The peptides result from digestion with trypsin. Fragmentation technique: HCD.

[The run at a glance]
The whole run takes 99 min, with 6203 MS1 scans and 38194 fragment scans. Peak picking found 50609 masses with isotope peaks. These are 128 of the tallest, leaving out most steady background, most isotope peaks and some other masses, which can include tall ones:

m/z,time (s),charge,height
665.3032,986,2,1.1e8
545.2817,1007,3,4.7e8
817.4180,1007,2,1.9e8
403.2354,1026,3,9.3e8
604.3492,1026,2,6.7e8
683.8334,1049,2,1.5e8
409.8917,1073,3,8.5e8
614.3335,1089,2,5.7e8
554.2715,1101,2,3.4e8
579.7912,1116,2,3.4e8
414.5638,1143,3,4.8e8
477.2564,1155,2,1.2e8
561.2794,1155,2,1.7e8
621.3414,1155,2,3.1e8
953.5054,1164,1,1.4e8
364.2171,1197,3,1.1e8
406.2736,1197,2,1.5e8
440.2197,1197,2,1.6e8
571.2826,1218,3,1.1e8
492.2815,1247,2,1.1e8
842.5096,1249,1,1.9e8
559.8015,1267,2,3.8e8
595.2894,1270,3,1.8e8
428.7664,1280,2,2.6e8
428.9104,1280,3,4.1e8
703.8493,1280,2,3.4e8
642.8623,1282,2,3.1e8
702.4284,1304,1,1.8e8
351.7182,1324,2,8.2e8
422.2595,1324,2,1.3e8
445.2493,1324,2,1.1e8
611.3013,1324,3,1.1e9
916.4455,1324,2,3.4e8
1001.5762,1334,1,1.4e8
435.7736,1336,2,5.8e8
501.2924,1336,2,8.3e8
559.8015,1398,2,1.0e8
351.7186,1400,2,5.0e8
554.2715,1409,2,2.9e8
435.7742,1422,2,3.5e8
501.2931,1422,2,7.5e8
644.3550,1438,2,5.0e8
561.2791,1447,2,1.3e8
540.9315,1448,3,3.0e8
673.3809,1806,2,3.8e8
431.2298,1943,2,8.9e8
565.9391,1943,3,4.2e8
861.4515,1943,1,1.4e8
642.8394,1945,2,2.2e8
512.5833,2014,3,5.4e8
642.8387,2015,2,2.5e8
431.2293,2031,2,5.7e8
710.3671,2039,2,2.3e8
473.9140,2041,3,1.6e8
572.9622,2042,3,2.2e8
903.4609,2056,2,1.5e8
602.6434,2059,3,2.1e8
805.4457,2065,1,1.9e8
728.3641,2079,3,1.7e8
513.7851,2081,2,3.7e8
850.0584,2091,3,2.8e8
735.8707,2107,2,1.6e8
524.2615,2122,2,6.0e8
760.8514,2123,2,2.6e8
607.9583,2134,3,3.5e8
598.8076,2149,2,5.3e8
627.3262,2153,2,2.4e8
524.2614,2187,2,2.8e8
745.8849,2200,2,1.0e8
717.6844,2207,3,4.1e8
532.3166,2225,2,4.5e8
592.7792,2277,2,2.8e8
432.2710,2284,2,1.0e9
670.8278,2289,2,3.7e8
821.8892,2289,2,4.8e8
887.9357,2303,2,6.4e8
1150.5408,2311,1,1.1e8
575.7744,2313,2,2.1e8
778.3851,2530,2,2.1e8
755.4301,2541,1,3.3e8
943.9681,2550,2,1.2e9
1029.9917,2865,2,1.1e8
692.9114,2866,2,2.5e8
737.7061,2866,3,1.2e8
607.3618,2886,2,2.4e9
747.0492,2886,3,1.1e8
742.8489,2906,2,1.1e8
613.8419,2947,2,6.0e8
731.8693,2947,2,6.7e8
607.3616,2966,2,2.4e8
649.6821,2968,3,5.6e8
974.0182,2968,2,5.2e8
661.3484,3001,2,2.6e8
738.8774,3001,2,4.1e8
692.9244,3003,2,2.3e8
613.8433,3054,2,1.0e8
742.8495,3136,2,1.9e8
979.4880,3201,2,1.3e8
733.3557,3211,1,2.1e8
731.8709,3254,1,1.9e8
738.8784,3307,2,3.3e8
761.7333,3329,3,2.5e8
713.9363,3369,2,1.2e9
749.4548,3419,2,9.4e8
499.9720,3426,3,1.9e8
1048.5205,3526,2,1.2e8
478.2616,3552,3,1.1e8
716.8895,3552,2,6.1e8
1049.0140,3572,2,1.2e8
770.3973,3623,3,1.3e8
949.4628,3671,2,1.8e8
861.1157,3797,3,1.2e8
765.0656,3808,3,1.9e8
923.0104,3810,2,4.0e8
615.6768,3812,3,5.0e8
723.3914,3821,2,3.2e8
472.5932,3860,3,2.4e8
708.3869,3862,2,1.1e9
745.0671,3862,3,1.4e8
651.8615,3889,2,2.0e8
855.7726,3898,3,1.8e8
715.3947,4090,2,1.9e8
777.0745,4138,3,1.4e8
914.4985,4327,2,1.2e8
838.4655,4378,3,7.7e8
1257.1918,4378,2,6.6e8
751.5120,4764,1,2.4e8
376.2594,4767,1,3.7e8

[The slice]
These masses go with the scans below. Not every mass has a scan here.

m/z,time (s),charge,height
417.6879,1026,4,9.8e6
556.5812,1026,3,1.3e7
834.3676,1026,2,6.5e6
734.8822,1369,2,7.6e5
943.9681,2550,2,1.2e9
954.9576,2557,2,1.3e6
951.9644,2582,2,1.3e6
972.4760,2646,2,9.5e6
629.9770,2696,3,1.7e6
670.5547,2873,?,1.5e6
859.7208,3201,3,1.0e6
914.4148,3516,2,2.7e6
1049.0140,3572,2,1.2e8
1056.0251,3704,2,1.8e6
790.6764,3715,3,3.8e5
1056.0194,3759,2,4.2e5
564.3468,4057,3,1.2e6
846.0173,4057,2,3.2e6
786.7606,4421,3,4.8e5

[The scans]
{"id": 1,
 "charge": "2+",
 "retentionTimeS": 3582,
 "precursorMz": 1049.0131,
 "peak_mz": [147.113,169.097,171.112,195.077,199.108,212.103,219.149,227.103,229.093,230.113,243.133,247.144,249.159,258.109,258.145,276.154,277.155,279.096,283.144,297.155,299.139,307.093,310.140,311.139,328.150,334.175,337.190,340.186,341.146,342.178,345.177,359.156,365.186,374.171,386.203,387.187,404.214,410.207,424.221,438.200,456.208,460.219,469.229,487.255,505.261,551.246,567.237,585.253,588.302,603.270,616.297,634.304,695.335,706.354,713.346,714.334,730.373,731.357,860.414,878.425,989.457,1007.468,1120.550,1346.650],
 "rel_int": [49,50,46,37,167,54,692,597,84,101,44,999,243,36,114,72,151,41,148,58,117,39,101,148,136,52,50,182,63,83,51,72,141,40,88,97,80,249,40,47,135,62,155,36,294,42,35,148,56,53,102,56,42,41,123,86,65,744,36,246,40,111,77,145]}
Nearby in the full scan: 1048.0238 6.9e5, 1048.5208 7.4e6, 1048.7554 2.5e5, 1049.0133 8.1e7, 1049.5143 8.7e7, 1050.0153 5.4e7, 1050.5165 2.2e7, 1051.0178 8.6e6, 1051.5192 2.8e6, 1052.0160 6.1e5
Fragment matches: 147.113 is y1, 171.112 is int. LG, 199.108 is int. PE-CO, 212.103 is int. NP, 219.149 is a2, 227.103 is int. PE, 229.093 is int. GGN, 230.113 is int. TQ, 243.133 is int. EI, 247.144 is b2, 249.159 is int. YL-CO, 258.109 is int. QE, 258.145 is y2-H2O, 276.154 is y2, 277.155 is int. YL, 283.144 is int. FY-CO, 310.140 is int. PET-H2O, 311.139 is int. FY, 328.150 is int. PET, 334.175 is int. YLG, 340.186 is int. PEI, 341.146 is int. NPE, 342.178 is int. LGGN, 359.156 is int. ETQ, 374.171 is int. EFP, 386.203 is y3-H2O, 387.187 is y3-NH3, 404.214 is y3, 410.207 is b3, 424.221 is int. FYL, 456.208 is int. PETQ, 469.229 is int. PEIE, 487.255 is y4-H2O, 505.261 is y4, 585.253 is int. PETQE, 616.297 is y5-H2O, 634.304 is y5, 713.346 is y6-H2O, 714.334 is y6-NH3, 731.357 is y6, 860.414 is y7-H2O, 878.425 is y7, 989.457 is y8-H2O, 1007.468 is y8, 1120.550 is y9, 1346.650 is y11
Candidate peptides:
1) VFYLGGNPEIEFPETQEK (almost certain)

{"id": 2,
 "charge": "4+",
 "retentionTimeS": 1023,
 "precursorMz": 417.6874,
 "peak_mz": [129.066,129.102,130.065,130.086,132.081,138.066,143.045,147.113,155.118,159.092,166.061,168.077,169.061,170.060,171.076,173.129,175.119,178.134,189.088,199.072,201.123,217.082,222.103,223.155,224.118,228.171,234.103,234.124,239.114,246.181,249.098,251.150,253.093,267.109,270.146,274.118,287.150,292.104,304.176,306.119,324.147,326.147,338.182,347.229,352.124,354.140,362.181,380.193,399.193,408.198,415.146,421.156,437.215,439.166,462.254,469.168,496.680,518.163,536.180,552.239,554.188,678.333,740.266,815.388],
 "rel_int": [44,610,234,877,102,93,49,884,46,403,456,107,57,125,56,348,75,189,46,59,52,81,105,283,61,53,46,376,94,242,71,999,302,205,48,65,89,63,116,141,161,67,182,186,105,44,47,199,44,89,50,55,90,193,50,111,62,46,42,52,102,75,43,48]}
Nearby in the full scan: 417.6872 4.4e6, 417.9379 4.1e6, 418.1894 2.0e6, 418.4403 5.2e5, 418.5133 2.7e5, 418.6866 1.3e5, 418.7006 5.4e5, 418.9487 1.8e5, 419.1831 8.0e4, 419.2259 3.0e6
Fragment matches: 129.102 is y1-H2O, 130.086 is y1-NH3, 147.113 is y1, 159.092 is Imm-W, 173.129 is int. TV-CO, 189.088 is int. DT-CO, 199.072 is int. DT-H2O, 201.123 is int. TV, 217.082 is int. DT, 223.155 is a2, 228.171 is y2-H2O, 239.114 is int. HE-CO, 246.181 is y2, 249.098 is int. HE-H2O, 251.150 is b2, 253.093 is int. HD, 267.109 is int. HE, 324.147 is int. WH, 347.229 is y3, 354.140 is int. HDT, 362.181 is b3-H2O, 380.193 is b3, 399.193 is y7-H2O++, 408.198 is y7++, 437.215 is b4, 462.254 is y4, 469.168 is int. HDTD, 552.239 is b5, 678.333 is y6, 815.388 is y7
Candidate peptides:
1) LHEGDDWHDTDTVK (almost certain)

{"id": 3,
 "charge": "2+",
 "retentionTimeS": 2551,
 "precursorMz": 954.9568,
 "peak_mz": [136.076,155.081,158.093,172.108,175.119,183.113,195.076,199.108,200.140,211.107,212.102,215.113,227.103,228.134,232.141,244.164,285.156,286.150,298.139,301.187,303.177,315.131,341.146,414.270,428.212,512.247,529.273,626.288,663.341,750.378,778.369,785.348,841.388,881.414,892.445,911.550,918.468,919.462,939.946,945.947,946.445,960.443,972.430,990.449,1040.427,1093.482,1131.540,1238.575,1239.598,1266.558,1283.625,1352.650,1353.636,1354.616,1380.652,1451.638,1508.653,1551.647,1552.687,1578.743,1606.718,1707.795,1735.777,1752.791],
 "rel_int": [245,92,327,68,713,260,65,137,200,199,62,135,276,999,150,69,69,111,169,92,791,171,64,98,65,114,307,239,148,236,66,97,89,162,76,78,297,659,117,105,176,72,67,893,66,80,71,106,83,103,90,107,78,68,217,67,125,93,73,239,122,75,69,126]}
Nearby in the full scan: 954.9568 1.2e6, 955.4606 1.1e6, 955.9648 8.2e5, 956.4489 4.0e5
Fragment matches: no assignments
Candidate peptides: unassigned

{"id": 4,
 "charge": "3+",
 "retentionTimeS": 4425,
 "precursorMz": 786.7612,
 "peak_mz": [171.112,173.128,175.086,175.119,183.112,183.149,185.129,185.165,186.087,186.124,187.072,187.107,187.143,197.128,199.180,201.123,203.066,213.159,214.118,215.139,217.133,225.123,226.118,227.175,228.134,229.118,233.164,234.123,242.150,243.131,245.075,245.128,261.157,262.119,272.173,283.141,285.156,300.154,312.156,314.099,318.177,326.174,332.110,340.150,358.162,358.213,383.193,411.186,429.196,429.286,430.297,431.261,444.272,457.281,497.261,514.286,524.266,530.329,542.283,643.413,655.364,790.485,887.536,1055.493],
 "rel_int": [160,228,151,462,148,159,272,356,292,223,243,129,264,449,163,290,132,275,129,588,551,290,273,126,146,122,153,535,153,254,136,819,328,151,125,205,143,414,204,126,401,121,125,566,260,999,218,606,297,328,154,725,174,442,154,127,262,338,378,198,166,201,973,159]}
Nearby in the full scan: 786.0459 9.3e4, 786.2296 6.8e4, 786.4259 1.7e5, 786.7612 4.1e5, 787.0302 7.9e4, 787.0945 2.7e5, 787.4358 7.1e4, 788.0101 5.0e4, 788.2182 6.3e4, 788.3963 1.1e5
Fragment matches: 215.139 is a2, 225.123 is b2-H2O, 243.131 is b2, 261.157 is y2, 285.156 is int. ANV, 300.154 is int. LDA, 314.099 is int. SDE-H2O, 318.177 is y3, 332.110 is int. SDE, 340.150 is b3-H2O, 358.162 is b3, 358.213 is int. PFL, 411.186 is b4-H2O, 429.196 is b4, 431.261 is y4, 444.272 is y8++, 457.281 is int. VPFL, 514.286 is a5, 524.266 is b5-H2O, 530.329 is y5, 542.283 is b5, 643.413 is y6, 655.364 is b6, 790.485 is y7, 887.536 is y8, 1055.493 is b10-H2O
Candidate peptides:
1) ELDALLSDESLANVPFLVLGNK as its M+1 isotope (almost certain)

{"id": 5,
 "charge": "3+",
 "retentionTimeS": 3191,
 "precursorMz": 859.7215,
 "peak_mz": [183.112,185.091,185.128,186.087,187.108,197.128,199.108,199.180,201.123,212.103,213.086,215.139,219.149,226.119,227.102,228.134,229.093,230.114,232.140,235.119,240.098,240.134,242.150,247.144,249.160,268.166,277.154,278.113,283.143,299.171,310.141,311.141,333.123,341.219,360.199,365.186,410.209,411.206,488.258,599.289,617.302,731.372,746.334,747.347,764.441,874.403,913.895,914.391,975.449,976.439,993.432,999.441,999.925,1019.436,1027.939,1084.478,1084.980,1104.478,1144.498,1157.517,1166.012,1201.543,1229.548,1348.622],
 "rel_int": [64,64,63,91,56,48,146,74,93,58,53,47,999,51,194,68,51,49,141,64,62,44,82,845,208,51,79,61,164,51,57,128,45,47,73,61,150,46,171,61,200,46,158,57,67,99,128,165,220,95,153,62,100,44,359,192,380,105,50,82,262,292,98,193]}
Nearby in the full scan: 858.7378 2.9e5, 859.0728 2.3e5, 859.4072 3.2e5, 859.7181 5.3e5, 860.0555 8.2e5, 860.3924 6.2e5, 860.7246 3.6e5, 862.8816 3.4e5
Fragment matches: 186.087 is int. QG, 199.108 is int. PE-CO, 212.103 is int. NP, 219.149 is a2, 227.102 is int. PE, 228.134 is int. LGG, 229.093 is int. GGN, 230.114 is int. TQ, 232.140 is y2, 247.144 is b2, 249.160 is int. YL-CO, 277.154 is int. YL, 283.143 is int. FY-CO, 311.141 is int. FY, 360.199 is y3, 410.209 is b3, 488.258 is y4, 599.289 is y5-H2O, 617.302 is y5, 746.334 is y6, 874.403 is y7, 913.895 is y15++, 914.391 is y15++ 13C, 975.449 is y8, 1019.436 is y18-NH3++, 1027.939 is y18++, 1084.478 is y19++, 1084.980 is y19++ 13C, 1166.012 is y20++, 1201.543 is y10, 1229.548 is b11, 1348.622 is y11
Candidate peptides:
1) VFYLGGNPETEFPETQEEQQGR with a sodium ion in place of a proton (+21.982 Da); the site is not settled (highly likely)

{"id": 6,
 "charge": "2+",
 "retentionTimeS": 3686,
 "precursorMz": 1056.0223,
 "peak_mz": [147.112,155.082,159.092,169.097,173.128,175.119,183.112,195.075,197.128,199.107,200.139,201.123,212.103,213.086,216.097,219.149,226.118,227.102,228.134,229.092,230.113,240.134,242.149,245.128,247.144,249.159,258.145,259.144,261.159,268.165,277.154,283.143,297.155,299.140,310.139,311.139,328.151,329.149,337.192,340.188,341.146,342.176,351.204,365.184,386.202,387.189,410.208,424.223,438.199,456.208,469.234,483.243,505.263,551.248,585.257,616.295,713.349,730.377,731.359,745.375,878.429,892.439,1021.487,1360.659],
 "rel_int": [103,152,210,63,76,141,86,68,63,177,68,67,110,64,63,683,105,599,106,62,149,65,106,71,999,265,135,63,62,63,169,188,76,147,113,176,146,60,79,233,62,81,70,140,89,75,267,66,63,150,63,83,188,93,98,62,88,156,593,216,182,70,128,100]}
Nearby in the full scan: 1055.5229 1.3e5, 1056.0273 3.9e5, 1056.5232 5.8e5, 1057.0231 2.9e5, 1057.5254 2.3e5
Fragment matches: 147.112 is y1, 219.149 is a2, 228.134 is int. LGG, 229.092 is int. GGN, 247.144 is b2, 258.145 is y2-H2O, 310.139 is int. PET-H2O, 328.151 is int. PET, 340.188 is int. PEI, 341.146 is int. NPE, 342.176 is int. LGGN, 386.202 is y3-H2O, 387.189 is y3-NH3, 410.208 is b3, 424.223 is int. FYL, 456.208 is int. PETQ, 483.243 is int. PEIE[+14.0157], 505.263 is y4, 585.257 is int. PETQE, 616.295 is y5-H2O, 713.349 is y6-H2O, 731.359 is y6, 878.429 is y7, 1021.487 is y8, 1360.659 is y11
Candidate peptides:
1) VFYLGGNPEIE[+14.0157]FPETQEK (about even)

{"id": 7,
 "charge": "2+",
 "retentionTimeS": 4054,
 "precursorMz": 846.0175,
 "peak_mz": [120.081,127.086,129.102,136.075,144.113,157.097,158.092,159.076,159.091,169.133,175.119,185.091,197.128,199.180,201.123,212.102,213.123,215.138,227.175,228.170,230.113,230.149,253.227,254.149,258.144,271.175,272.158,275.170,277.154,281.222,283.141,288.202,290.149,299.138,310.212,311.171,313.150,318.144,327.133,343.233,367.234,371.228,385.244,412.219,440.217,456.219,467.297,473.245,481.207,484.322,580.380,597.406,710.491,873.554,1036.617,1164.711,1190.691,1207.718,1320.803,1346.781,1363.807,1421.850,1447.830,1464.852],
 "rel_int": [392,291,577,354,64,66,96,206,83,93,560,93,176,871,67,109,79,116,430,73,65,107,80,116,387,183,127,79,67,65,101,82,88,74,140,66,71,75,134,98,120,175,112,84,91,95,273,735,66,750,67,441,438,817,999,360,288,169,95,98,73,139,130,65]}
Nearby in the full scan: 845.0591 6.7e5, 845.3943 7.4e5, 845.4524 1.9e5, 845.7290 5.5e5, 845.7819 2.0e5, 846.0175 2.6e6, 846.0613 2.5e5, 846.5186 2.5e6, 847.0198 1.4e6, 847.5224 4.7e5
Fragment matches: 129.102 is int. GV-CO, 136.075 is Imm-Y, 157.097 is int. GV, 158.092 is y1-NH3, 159.076 is int. TG, 169.133 is int. PV-CO, 175.119 is y1, 197.128 is int. PV, 199.180 is a2, 215.138 is int. IT, 227.175 is b2, 254.149 is int. ITG-H2O, 258.144 is int. TGV, 271.175 is y2-NH3, 272.158 is int. ITG, 277.154 is int. YI, 288.202 is y2, 299.138 is int. YY-CO, 310.212 is b3-H2O, 327.133 is int. YY, 367.234 is b4-H2O, 371.228 is int. ITGV, 385.244 is b4, 440.217 is int. YYI, 467.297 is y4-NH3, 580.380 is y5-NH3, 597.406 is y5, 710.491 is y6, 873.554 is y7, 1036.617 is y8, 1346.781 is y11-NH3, 1363.807 is y11, 1447.830 is y12-NH3, 1464.852 is y12
Candidate peptides:
1) LITGVK[+43.0058]YYILPVIR (highly likely)

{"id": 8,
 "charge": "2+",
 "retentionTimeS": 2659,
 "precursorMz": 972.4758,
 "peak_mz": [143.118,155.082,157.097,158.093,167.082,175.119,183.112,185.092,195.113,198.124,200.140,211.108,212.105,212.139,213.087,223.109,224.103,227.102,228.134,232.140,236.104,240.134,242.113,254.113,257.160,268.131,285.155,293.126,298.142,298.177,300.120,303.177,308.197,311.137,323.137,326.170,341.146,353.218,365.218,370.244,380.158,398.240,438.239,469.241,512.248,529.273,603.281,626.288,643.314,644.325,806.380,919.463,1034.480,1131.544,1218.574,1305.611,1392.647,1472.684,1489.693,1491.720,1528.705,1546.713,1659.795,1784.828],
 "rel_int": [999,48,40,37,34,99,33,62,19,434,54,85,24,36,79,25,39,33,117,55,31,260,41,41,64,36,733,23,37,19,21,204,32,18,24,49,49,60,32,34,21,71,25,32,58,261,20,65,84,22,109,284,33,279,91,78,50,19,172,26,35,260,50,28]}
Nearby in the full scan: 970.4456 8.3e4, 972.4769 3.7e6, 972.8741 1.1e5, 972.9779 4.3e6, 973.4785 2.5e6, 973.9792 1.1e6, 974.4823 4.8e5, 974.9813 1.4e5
Fragment matches: 143.118 is a1, 155.082 is int. GP, 157.097 is int. PS-CO, 158.093 is y1-NH3, 167.082 is int. PS-H2O, 175.119 is y1, 185.092 is int. PS, 200.140 is int. NI-CO, 212.105 is int. NP, 213.087 is int. PD, 224.103 is int. GPS-H2O, 227.102 is int. PE, 228.134 is int. NI, 232.140 is y2, 242.113 is int. GPS, 257.160 is a2, 268.131 is b2-NH3, 285.155 is b2, 298.142 is int. PEA, 300.120 is int. SPD, 303.177 is y3, 323.137 is int. NPE-H2O, 326.170 is int. PDI, 341.146 is int. NPE, 370.244 is a3, 398.240 is b3, 438.239 is b4-NH3, 512.248 is y5-NH3, 529.273 is y5, 603.281 is int. PDIYN, 626.288 is y6-NH3, 643.314 is y6, 806.380 is y7, 919.463 is y8, 1131.544 is y10, 1218.574 is y11, 1305.611 is y12, 1392.647 is y13, 1489.693 is y14, 1528.705 is y15-H2O, 1546.713 is y15, 1659.795 is y16
Candidate peptides:
1) [+57.0215]-LNIGPSSSPDIYNPEAGR (more likely than not)

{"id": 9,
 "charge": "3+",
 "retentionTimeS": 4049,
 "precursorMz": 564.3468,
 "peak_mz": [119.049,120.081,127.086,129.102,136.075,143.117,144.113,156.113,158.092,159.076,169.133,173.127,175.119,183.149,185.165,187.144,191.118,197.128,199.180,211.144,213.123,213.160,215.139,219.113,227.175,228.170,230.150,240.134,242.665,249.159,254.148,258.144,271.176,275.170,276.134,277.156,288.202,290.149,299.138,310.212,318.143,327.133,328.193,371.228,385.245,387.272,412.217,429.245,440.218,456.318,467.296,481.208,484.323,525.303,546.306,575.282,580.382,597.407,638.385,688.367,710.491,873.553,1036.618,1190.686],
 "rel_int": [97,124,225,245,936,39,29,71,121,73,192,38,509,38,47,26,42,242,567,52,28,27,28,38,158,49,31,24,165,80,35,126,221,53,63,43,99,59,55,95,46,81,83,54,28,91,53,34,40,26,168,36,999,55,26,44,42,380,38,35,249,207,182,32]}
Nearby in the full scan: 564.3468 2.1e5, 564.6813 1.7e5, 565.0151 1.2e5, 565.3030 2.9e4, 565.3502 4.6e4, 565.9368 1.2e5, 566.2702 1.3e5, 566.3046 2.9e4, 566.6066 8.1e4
Same neutral mass as scan 7, in a different charge state and at about the same time. The peaks in common include scan 7's b2, b4, y1, y2, y5, y6, y7 and y8.
Fragment matches: 136.075 is Imm-Y, 158.092 is y1-NH3, 159.076 is int. TG, 169.133 is int. PV-CO, 175.119 is y1, 183.149 is int. LP-CO, 185.165 is int. VI-CO, 187.144 is int. IT-CO, 197.128 is int. PV, 199.180 is a2, 211.144 is int. LP, 213.160 is int. VI, 215.139 is int. IT, 227.175 is b2, 240.134 is int. TGV-H2O, 242.665 is y4++, 249.159 is int. YI-CO, 258.144 is int. TGV, 271.176 is y2-NH3, 277.156 is int. YI, 288.202 is y2, 299.138 is int. YY-CO, 310.212 is b3-H2O, 327.133 is int. YY, 371.228 is int. ITGV, 385.245 is b4, 387.272 is y3, 429.245 is int. TGVK[+43.0058], 440.218 is int. YYI, 467.296 is y4-NH3, 484.323 is y4, 580.382 is y5-NH3, 597.407 is y5, 638.385 is b6-NH3, 710.491 is y6, 873.553 is y7, 1036.618 is y8, 1190.686 is b10-NH3
Candidate peptides:
1) LITGVK[+43.0058]YYILPVIR (highly likely)

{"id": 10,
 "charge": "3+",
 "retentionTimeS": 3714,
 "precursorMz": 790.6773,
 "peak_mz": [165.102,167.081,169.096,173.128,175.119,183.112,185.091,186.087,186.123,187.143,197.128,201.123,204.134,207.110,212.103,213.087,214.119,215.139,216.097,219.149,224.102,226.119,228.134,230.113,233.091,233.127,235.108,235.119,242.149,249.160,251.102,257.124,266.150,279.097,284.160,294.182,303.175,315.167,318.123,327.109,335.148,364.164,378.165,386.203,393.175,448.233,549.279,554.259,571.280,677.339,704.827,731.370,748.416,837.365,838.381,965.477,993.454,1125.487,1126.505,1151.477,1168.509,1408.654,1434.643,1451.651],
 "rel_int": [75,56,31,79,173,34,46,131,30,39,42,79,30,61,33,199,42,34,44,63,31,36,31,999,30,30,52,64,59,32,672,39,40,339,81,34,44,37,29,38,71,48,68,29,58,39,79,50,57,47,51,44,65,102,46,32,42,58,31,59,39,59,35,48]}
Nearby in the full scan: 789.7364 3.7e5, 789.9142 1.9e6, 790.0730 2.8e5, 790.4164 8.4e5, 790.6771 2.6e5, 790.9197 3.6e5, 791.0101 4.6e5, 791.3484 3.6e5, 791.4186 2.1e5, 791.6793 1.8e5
Fragment matches: no assignments
Candidate peptides: none found

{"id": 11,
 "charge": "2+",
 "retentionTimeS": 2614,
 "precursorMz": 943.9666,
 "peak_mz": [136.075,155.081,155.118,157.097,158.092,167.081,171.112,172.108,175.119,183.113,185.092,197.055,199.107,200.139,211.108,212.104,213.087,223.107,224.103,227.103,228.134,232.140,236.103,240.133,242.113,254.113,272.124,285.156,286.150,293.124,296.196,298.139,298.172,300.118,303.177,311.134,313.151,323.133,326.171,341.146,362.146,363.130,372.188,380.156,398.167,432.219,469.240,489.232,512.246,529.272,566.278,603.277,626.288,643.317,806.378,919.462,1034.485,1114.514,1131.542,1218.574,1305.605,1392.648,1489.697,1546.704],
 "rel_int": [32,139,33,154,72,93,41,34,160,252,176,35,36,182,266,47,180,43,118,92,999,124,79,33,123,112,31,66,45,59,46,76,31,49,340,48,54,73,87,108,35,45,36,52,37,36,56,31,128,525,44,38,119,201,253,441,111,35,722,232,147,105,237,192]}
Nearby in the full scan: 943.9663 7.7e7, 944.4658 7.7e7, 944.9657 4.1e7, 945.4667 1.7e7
Fragment matches: 136.075 is Imm-Y, 155.081 is int. GP, 157.097 is int. PS-CO, 158.092 is y1-NH3, 167.081 is int. PS-H2O, 171.112 is int. IG, 175.119 is y1, 185.092 is int. PS, 199.107 is int. PE-CO, 200.139 is a2, 211.108 is b2-NH3, 212.104 is int. NP, 213.087 is int. PD, 224.103 is int. GPS-H2O, 227.103 is int. PE, 228.134 is b2, 232.140 is y2, 242.113 is int. GPS, 254.113 is int. PSS-H2O, 272.124 is int. PSS, 285.156 is int. NIG, 286.150 is y3-NH3, 298.139 is int. PEA, 300.118 is int. SPD, 303.177 is y3, 323.133 is int. NPE-H2O, 326.171 is int. PDI, 341.146 is int. NPE, 432.219 is y4, 489.232 is int. PDIY, 512.246 is y5-NH3, 529.272 is y5, 566.278 is y10++, 603.277 is int. PDIYN, 626.288 is y6-NH3, 643.317 is y6, 806.378 is y7, 919.462 is y8, 1034.485 is y9, 1114.514 is y10-NH3, 1131.542 is y10, 1218.574 is y11, 1305.605 is y12, 1392.648 is y13, 1489.697 is y14, 1546.704 is y15
Candidate peptides:
1) LNIGPSSSPDIYNPEAGR (almost certain)

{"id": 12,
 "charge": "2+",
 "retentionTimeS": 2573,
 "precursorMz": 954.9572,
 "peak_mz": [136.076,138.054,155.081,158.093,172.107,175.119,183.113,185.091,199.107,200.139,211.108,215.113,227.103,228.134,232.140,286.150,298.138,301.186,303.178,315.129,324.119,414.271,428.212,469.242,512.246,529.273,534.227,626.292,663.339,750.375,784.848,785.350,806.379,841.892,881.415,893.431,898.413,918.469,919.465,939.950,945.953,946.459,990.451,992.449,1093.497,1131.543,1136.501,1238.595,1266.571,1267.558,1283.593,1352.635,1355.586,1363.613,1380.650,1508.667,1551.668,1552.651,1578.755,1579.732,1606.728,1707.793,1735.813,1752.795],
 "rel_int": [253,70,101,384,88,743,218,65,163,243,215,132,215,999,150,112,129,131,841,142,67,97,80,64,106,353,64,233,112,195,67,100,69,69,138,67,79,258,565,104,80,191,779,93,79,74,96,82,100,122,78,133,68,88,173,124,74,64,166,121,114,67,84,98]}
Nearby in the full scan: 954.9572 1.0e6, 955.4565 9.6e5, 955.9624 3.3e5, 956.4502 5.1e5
Relative to scan 11, this peptide measures about 21.98 Da heavier. The peaks in common include that scan's b2, y1, y2, y3, y5, y7 and y8.
Fragment matches: 136.076 is Imm-Y, 155.081 is int. GP, 158.093 is y1-NH3, 175.119 is y1, 185.091 is int. PS, 199.107 is int. PE-CO, 200.139 is a2, 211.108 is b2-NH3, 215.113 is y2-NH3, 227.103 is int. PE, 228.134 is b2, 232.140 is y2, 286.150 is y3-NH3, 298.138 is int. PEA, 303.178 is y3, 512.246 is y5-NH3, 529.273 is y5, 626.292 is y6-NH3, 784.848 is y15++, 785.350 is y15++ 13C, 806.379 is y7, 898.413 is y17++, 919.465 is y8, 945.953 is prec-H2O++, 990.451 is b10, 1136.501 is y10-NH3, 1363.613 is b13-NH3, 1380.650 is b13, 1551.668 is y15-NH3, 1606.728 is b15
Candidate peptides:
1) LNIGPSSSPDIYNPEAGR with a sodium ion in place of a proton (+21.982 Da) (unlocalised) (highly likely)

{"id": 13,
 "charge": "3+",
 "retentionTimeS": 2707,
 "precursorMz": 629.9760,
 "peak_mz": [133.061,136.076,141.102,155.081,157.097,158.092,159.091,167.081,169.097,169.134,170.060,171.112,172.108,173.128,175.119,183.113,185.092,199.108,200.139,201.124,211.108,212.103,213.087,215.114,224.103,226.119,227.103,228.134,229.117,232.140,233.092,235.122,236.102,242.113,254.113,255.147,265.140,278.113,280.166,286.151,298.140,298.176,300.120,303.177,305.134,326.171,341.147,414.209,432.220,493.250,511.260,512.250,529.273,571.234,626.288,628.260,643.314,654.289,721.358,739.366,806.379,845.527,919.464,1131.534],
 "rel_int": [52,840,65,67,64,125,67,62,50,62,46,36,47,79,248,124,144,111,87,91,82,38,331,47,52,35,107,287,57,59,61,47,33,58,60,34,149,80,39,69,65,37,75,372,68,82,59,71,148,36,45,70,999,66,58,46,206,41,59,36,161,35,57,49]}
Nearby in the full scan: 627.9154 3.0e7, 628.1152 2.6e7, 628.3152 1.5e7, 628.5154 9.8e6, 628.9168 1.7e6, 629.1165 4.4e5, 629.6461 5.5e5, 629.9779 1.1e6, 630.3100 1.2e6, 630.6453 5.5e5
Fragment matches: 136.076 is Imm-Y, 155.081 is int. GP, 157.097 is int. PS-CO, 158.092 is y1-NH3, 167.081 is int. PS-H2O, 171.112 is int. IG, 175.119 is y1, 185.092 is int. PS, 199.108 is int. PE-CO, 201.124 is a2, 211.108 is b2-H2O, 212.103 is int. NP, 213.087 is int. PD, 215.114 is y2-NH3, 224.103 is int. GPS-H2O, 227.103 is int. PE, 229.117 is b2, 232.140 is y2, 242.113 is int. GPS, 265.140 is y5++, 278.113 is int. YN, 286.151 is y3-NH3, 298.140 is int. PEA, 300.120 is int. SPD, 303.177 is y3, 326.171 is int. PDI, 341.147 is int. NPE, 414.209 is y4-H2O, 432.220 is y4, 511.260 is y5-H2O, 512.250 is y5-NH3, 529.273 is y5, 571.234 is int. PSSSPD, 626.288 is y6-NH3, 643.314 is y6, 739.366 is b8-H2O, 806.379 is y7, 919.464 is y8, 1131.534 is y10
Candidate peptides:
1) LN[+0.9840]IGPSSSPDIYNPEAGR (less likely)
2) LNIGPSSSPDIYNPEAGR as its M+1 isotope (less likely)

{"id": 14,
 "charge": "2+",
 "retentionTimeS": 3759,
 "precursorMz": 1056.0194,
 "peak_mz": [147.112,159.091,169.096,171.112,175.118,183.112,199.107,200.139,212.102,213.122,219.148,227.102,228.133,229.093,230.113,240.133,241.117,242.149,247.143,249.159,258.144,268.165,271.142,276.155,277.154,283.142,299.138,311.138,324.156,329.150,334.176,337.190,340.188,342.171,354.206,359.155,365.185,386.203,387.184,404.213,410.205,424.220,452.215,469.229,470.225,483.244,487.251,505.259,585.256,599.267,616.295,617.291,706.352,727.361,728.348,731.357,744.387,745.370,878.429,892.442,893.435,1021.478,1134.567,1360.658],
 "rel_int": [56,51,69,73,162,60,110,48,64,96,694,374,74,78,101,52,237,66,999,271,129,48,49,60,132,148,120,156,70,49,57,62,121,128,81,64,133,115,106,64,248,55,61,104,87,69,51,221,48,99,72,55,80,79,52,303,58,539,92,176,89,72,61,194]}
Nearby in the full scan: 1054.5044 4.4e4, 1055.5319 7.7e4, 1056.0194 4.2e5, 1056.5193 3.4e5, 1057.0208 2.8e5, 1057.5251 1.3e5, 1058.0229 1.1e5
Against scan 1, the neutral mass is about 14.01 Da heavier. The peaks in common include scan 1's b2, b3, y1, y2, y3 and y4. Moved by the same mass: that scan's y6 to 745.370, y7 to 892.442, y8 to 1021.478, y9 to 1134.567, y11 to 1360.658.
Fragment matches: 147.112 is y1, 171.112 is int. LG, 199.107 is int. PE-CO, 212.102 is int. NP, 213.122 is int. PE[+14.0157]-CO, 219.148 is a2, 227.102 is int. PE, 228.133 is int. LGG, 229.093 is int. GGN, 230.113 is int. TQ, 241.117 is int. PE[+14.0157], 247.143 is b2, 249.159 is int. YL-CO, 258.144 is y2-H2O, 276.155 is y2, 277.154 is int. YL, 283.142 is int. FY-CO, 311.138 is int. FY, 334.176 is int. YLG, 340.188 is int. PEI, 359.155 is int. TQE, 386.203 is y3-H2O, 387.184 is y3-NH3, 404.213 is y3, 410.205 is b3, 424.220 is int. FYL, 469.229 is int. PEIE, 470.225 is int. PE[+14.0157]TQ, 487.251 is y4-H2O, 505.259 is y4, 599.267 is int. PE[+14.0157]TQE, 616.295 is int. PEIEF, 727.361 is y6-H2O, 728.348 is y6-NH3, 745.370 is y6, 892.442 is y7, 1021.478 is y8, 1134.567 is y9, 1360.658 is y11
Candidate peptides:
1) VFYLGGNPEIEFPE[+14.0157]TQEK (highly likely)

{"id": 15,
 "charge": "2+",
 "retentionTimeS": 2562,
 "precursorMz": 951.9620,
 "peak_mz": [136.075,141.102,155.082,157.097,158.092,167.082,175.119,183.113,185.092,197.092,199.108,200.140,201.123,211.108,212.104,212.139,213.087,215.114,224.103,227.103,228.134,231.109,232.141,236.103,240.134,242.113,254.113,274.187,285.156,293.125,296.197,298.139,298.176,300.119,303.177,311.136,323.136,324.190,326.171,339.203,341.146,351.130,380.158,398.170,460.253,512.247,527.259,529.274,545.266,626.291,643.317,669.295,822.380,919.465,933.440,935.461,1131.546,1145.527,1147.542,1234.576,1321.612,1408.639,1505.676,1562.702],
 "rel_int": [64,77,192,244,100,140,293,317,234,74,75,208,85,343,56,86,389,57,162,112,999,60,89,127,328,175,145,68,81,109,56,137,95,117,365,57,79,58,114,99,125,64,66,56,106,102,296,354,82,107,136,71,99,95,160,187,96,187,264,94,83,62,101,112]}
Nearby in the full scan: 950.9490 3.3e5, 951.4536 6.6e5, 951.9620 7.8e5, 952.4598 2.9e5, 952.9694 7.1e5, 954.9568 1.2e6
Fragment matches: 136.075 is Imm-Y, 155.082 is int. GP, 157.097 is int. PS-CO, 158.092 is y1-NH3, 167.082 is int. PS-H2O, 175.119 is y1, 185.092 is int. PS, 199.108 is int. PE-CO, 200.140 is a2, 211.108 is b2-NH3, 212.104 is int. NP, 215.114 is y2-NH3, 224.103 is int. GPS-H2O, 227.103 is int. PE, 228.134 is b2, 232.141 is y2, 242.113 is int. GPS, 285.156 is int. NIG, 298.139 is int. PEA, 303.177 is y3, 323.136 is int. NPE-H2O, 324.190 is b3-NH3, 341.146 is int. NPE, 512.247 is y5-NH3, 529.274 is y5, 626.291 is y6-NH3, 643.317 is y6, 919.465 is y8, 1147.542 is y10, 1234.576 is y11, 1321.612 is y12, 1408.639 is y13, 1505.676 is y14, 1562.702 is y15
Candidate peptides:
1) LNIGPSSSP[+15.9949]DIYNPEAGR (about even)

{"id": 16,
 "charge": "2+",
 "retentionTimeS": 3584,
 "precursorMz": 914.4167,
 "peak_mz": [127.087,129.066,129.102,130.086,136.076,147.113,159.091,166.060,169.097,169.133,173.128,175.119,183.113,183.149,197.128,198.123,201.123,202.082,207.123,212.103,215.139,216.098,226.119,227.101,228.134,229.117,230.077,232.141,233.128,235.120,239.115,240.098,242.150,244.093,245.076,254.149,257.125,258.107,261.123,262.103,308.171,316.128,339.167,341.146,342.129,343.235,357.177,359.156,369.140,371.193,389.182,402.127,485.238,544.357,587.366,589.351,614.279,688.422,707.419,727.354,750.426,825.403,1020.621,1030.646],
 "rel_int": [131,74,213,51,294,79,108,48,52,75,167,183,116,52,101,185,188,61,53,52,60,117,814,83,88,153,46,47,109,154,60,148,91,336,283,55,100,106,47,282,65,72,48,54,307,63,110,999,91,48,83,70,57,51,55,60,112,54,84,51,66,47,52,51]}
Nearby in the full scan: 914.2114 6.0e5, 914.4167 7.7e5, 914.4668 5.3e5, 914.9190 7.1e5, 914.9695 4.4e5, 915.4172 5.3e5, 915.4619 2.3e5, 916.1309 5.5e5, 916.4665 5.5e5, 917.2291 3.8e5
Fragment matches: 201.123 is a2, 229.117 is b2, 244.093 is y2-H2O, 245.076 is y2-NH3, 262.103 is y2, 339.167 is b3-H2O, 341.146 is y3-H2O, 342.129 is y3-NH3, 357.177 is b3, 359.156 is y3, 371.193 is int. QEI, 402.127 is int. NDGD, 485.238 is b4, 614.279 is b5, 727.354 is b6
Candidate peptides:
1) DLQQEINDGDVEIPQD (highly likely)

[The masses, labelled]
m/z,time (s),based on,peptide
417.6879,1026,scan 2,LHEGDDWHDTDTVK
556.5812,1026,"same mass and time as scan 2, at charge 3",LHEGDDWHDTDTVK
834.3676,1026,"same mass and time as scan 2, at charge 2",LHEGDDWHDTDTVK
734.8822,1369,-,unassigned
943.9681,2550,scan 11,LNIGPSSSPDIYNPEAGR
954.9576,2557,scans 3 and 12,LNIGPSSSPDIYNPEAGR with a sodium ion in place of a proton (+21.982 Da) (unlocalised)
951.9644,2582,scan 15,LNIGPSSSP[+15.9949]DIYNPEAGR (only a guess)
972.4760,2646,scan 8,[+57.0215]-LNIGPSSSPDIYNPEAGR (uncertain)
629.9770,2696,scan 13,LN[+0.9840]IGPSSSPDIYNPEAGR (only a guess)
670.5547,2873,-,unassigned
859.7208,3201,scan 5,"VFYLGGNPETEFPETQEEQQGR plus a sodium ion in place of a proton (+21.982 Da), site not determined"
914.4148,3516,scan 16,DLQQEINDGDVEIPQD
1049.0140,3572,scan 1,VFYLGGNPEIEFPETQEK
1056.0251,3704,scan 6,VFYLGGNPEIE[+14.0157]FPETQEK (only a guess)
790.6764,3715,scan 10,unassigned
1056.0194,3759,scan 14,VFYLGGNPEIEFPE[+14.0157]TQEK
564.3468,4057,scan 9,LITGVK[+43.0058]YYILPVIR
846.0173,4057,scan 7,LITGVK[+43.0058]YYILPVIR
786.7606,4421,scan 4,ELDALLSDESLANVPFLVLGNK as its M+1 isotope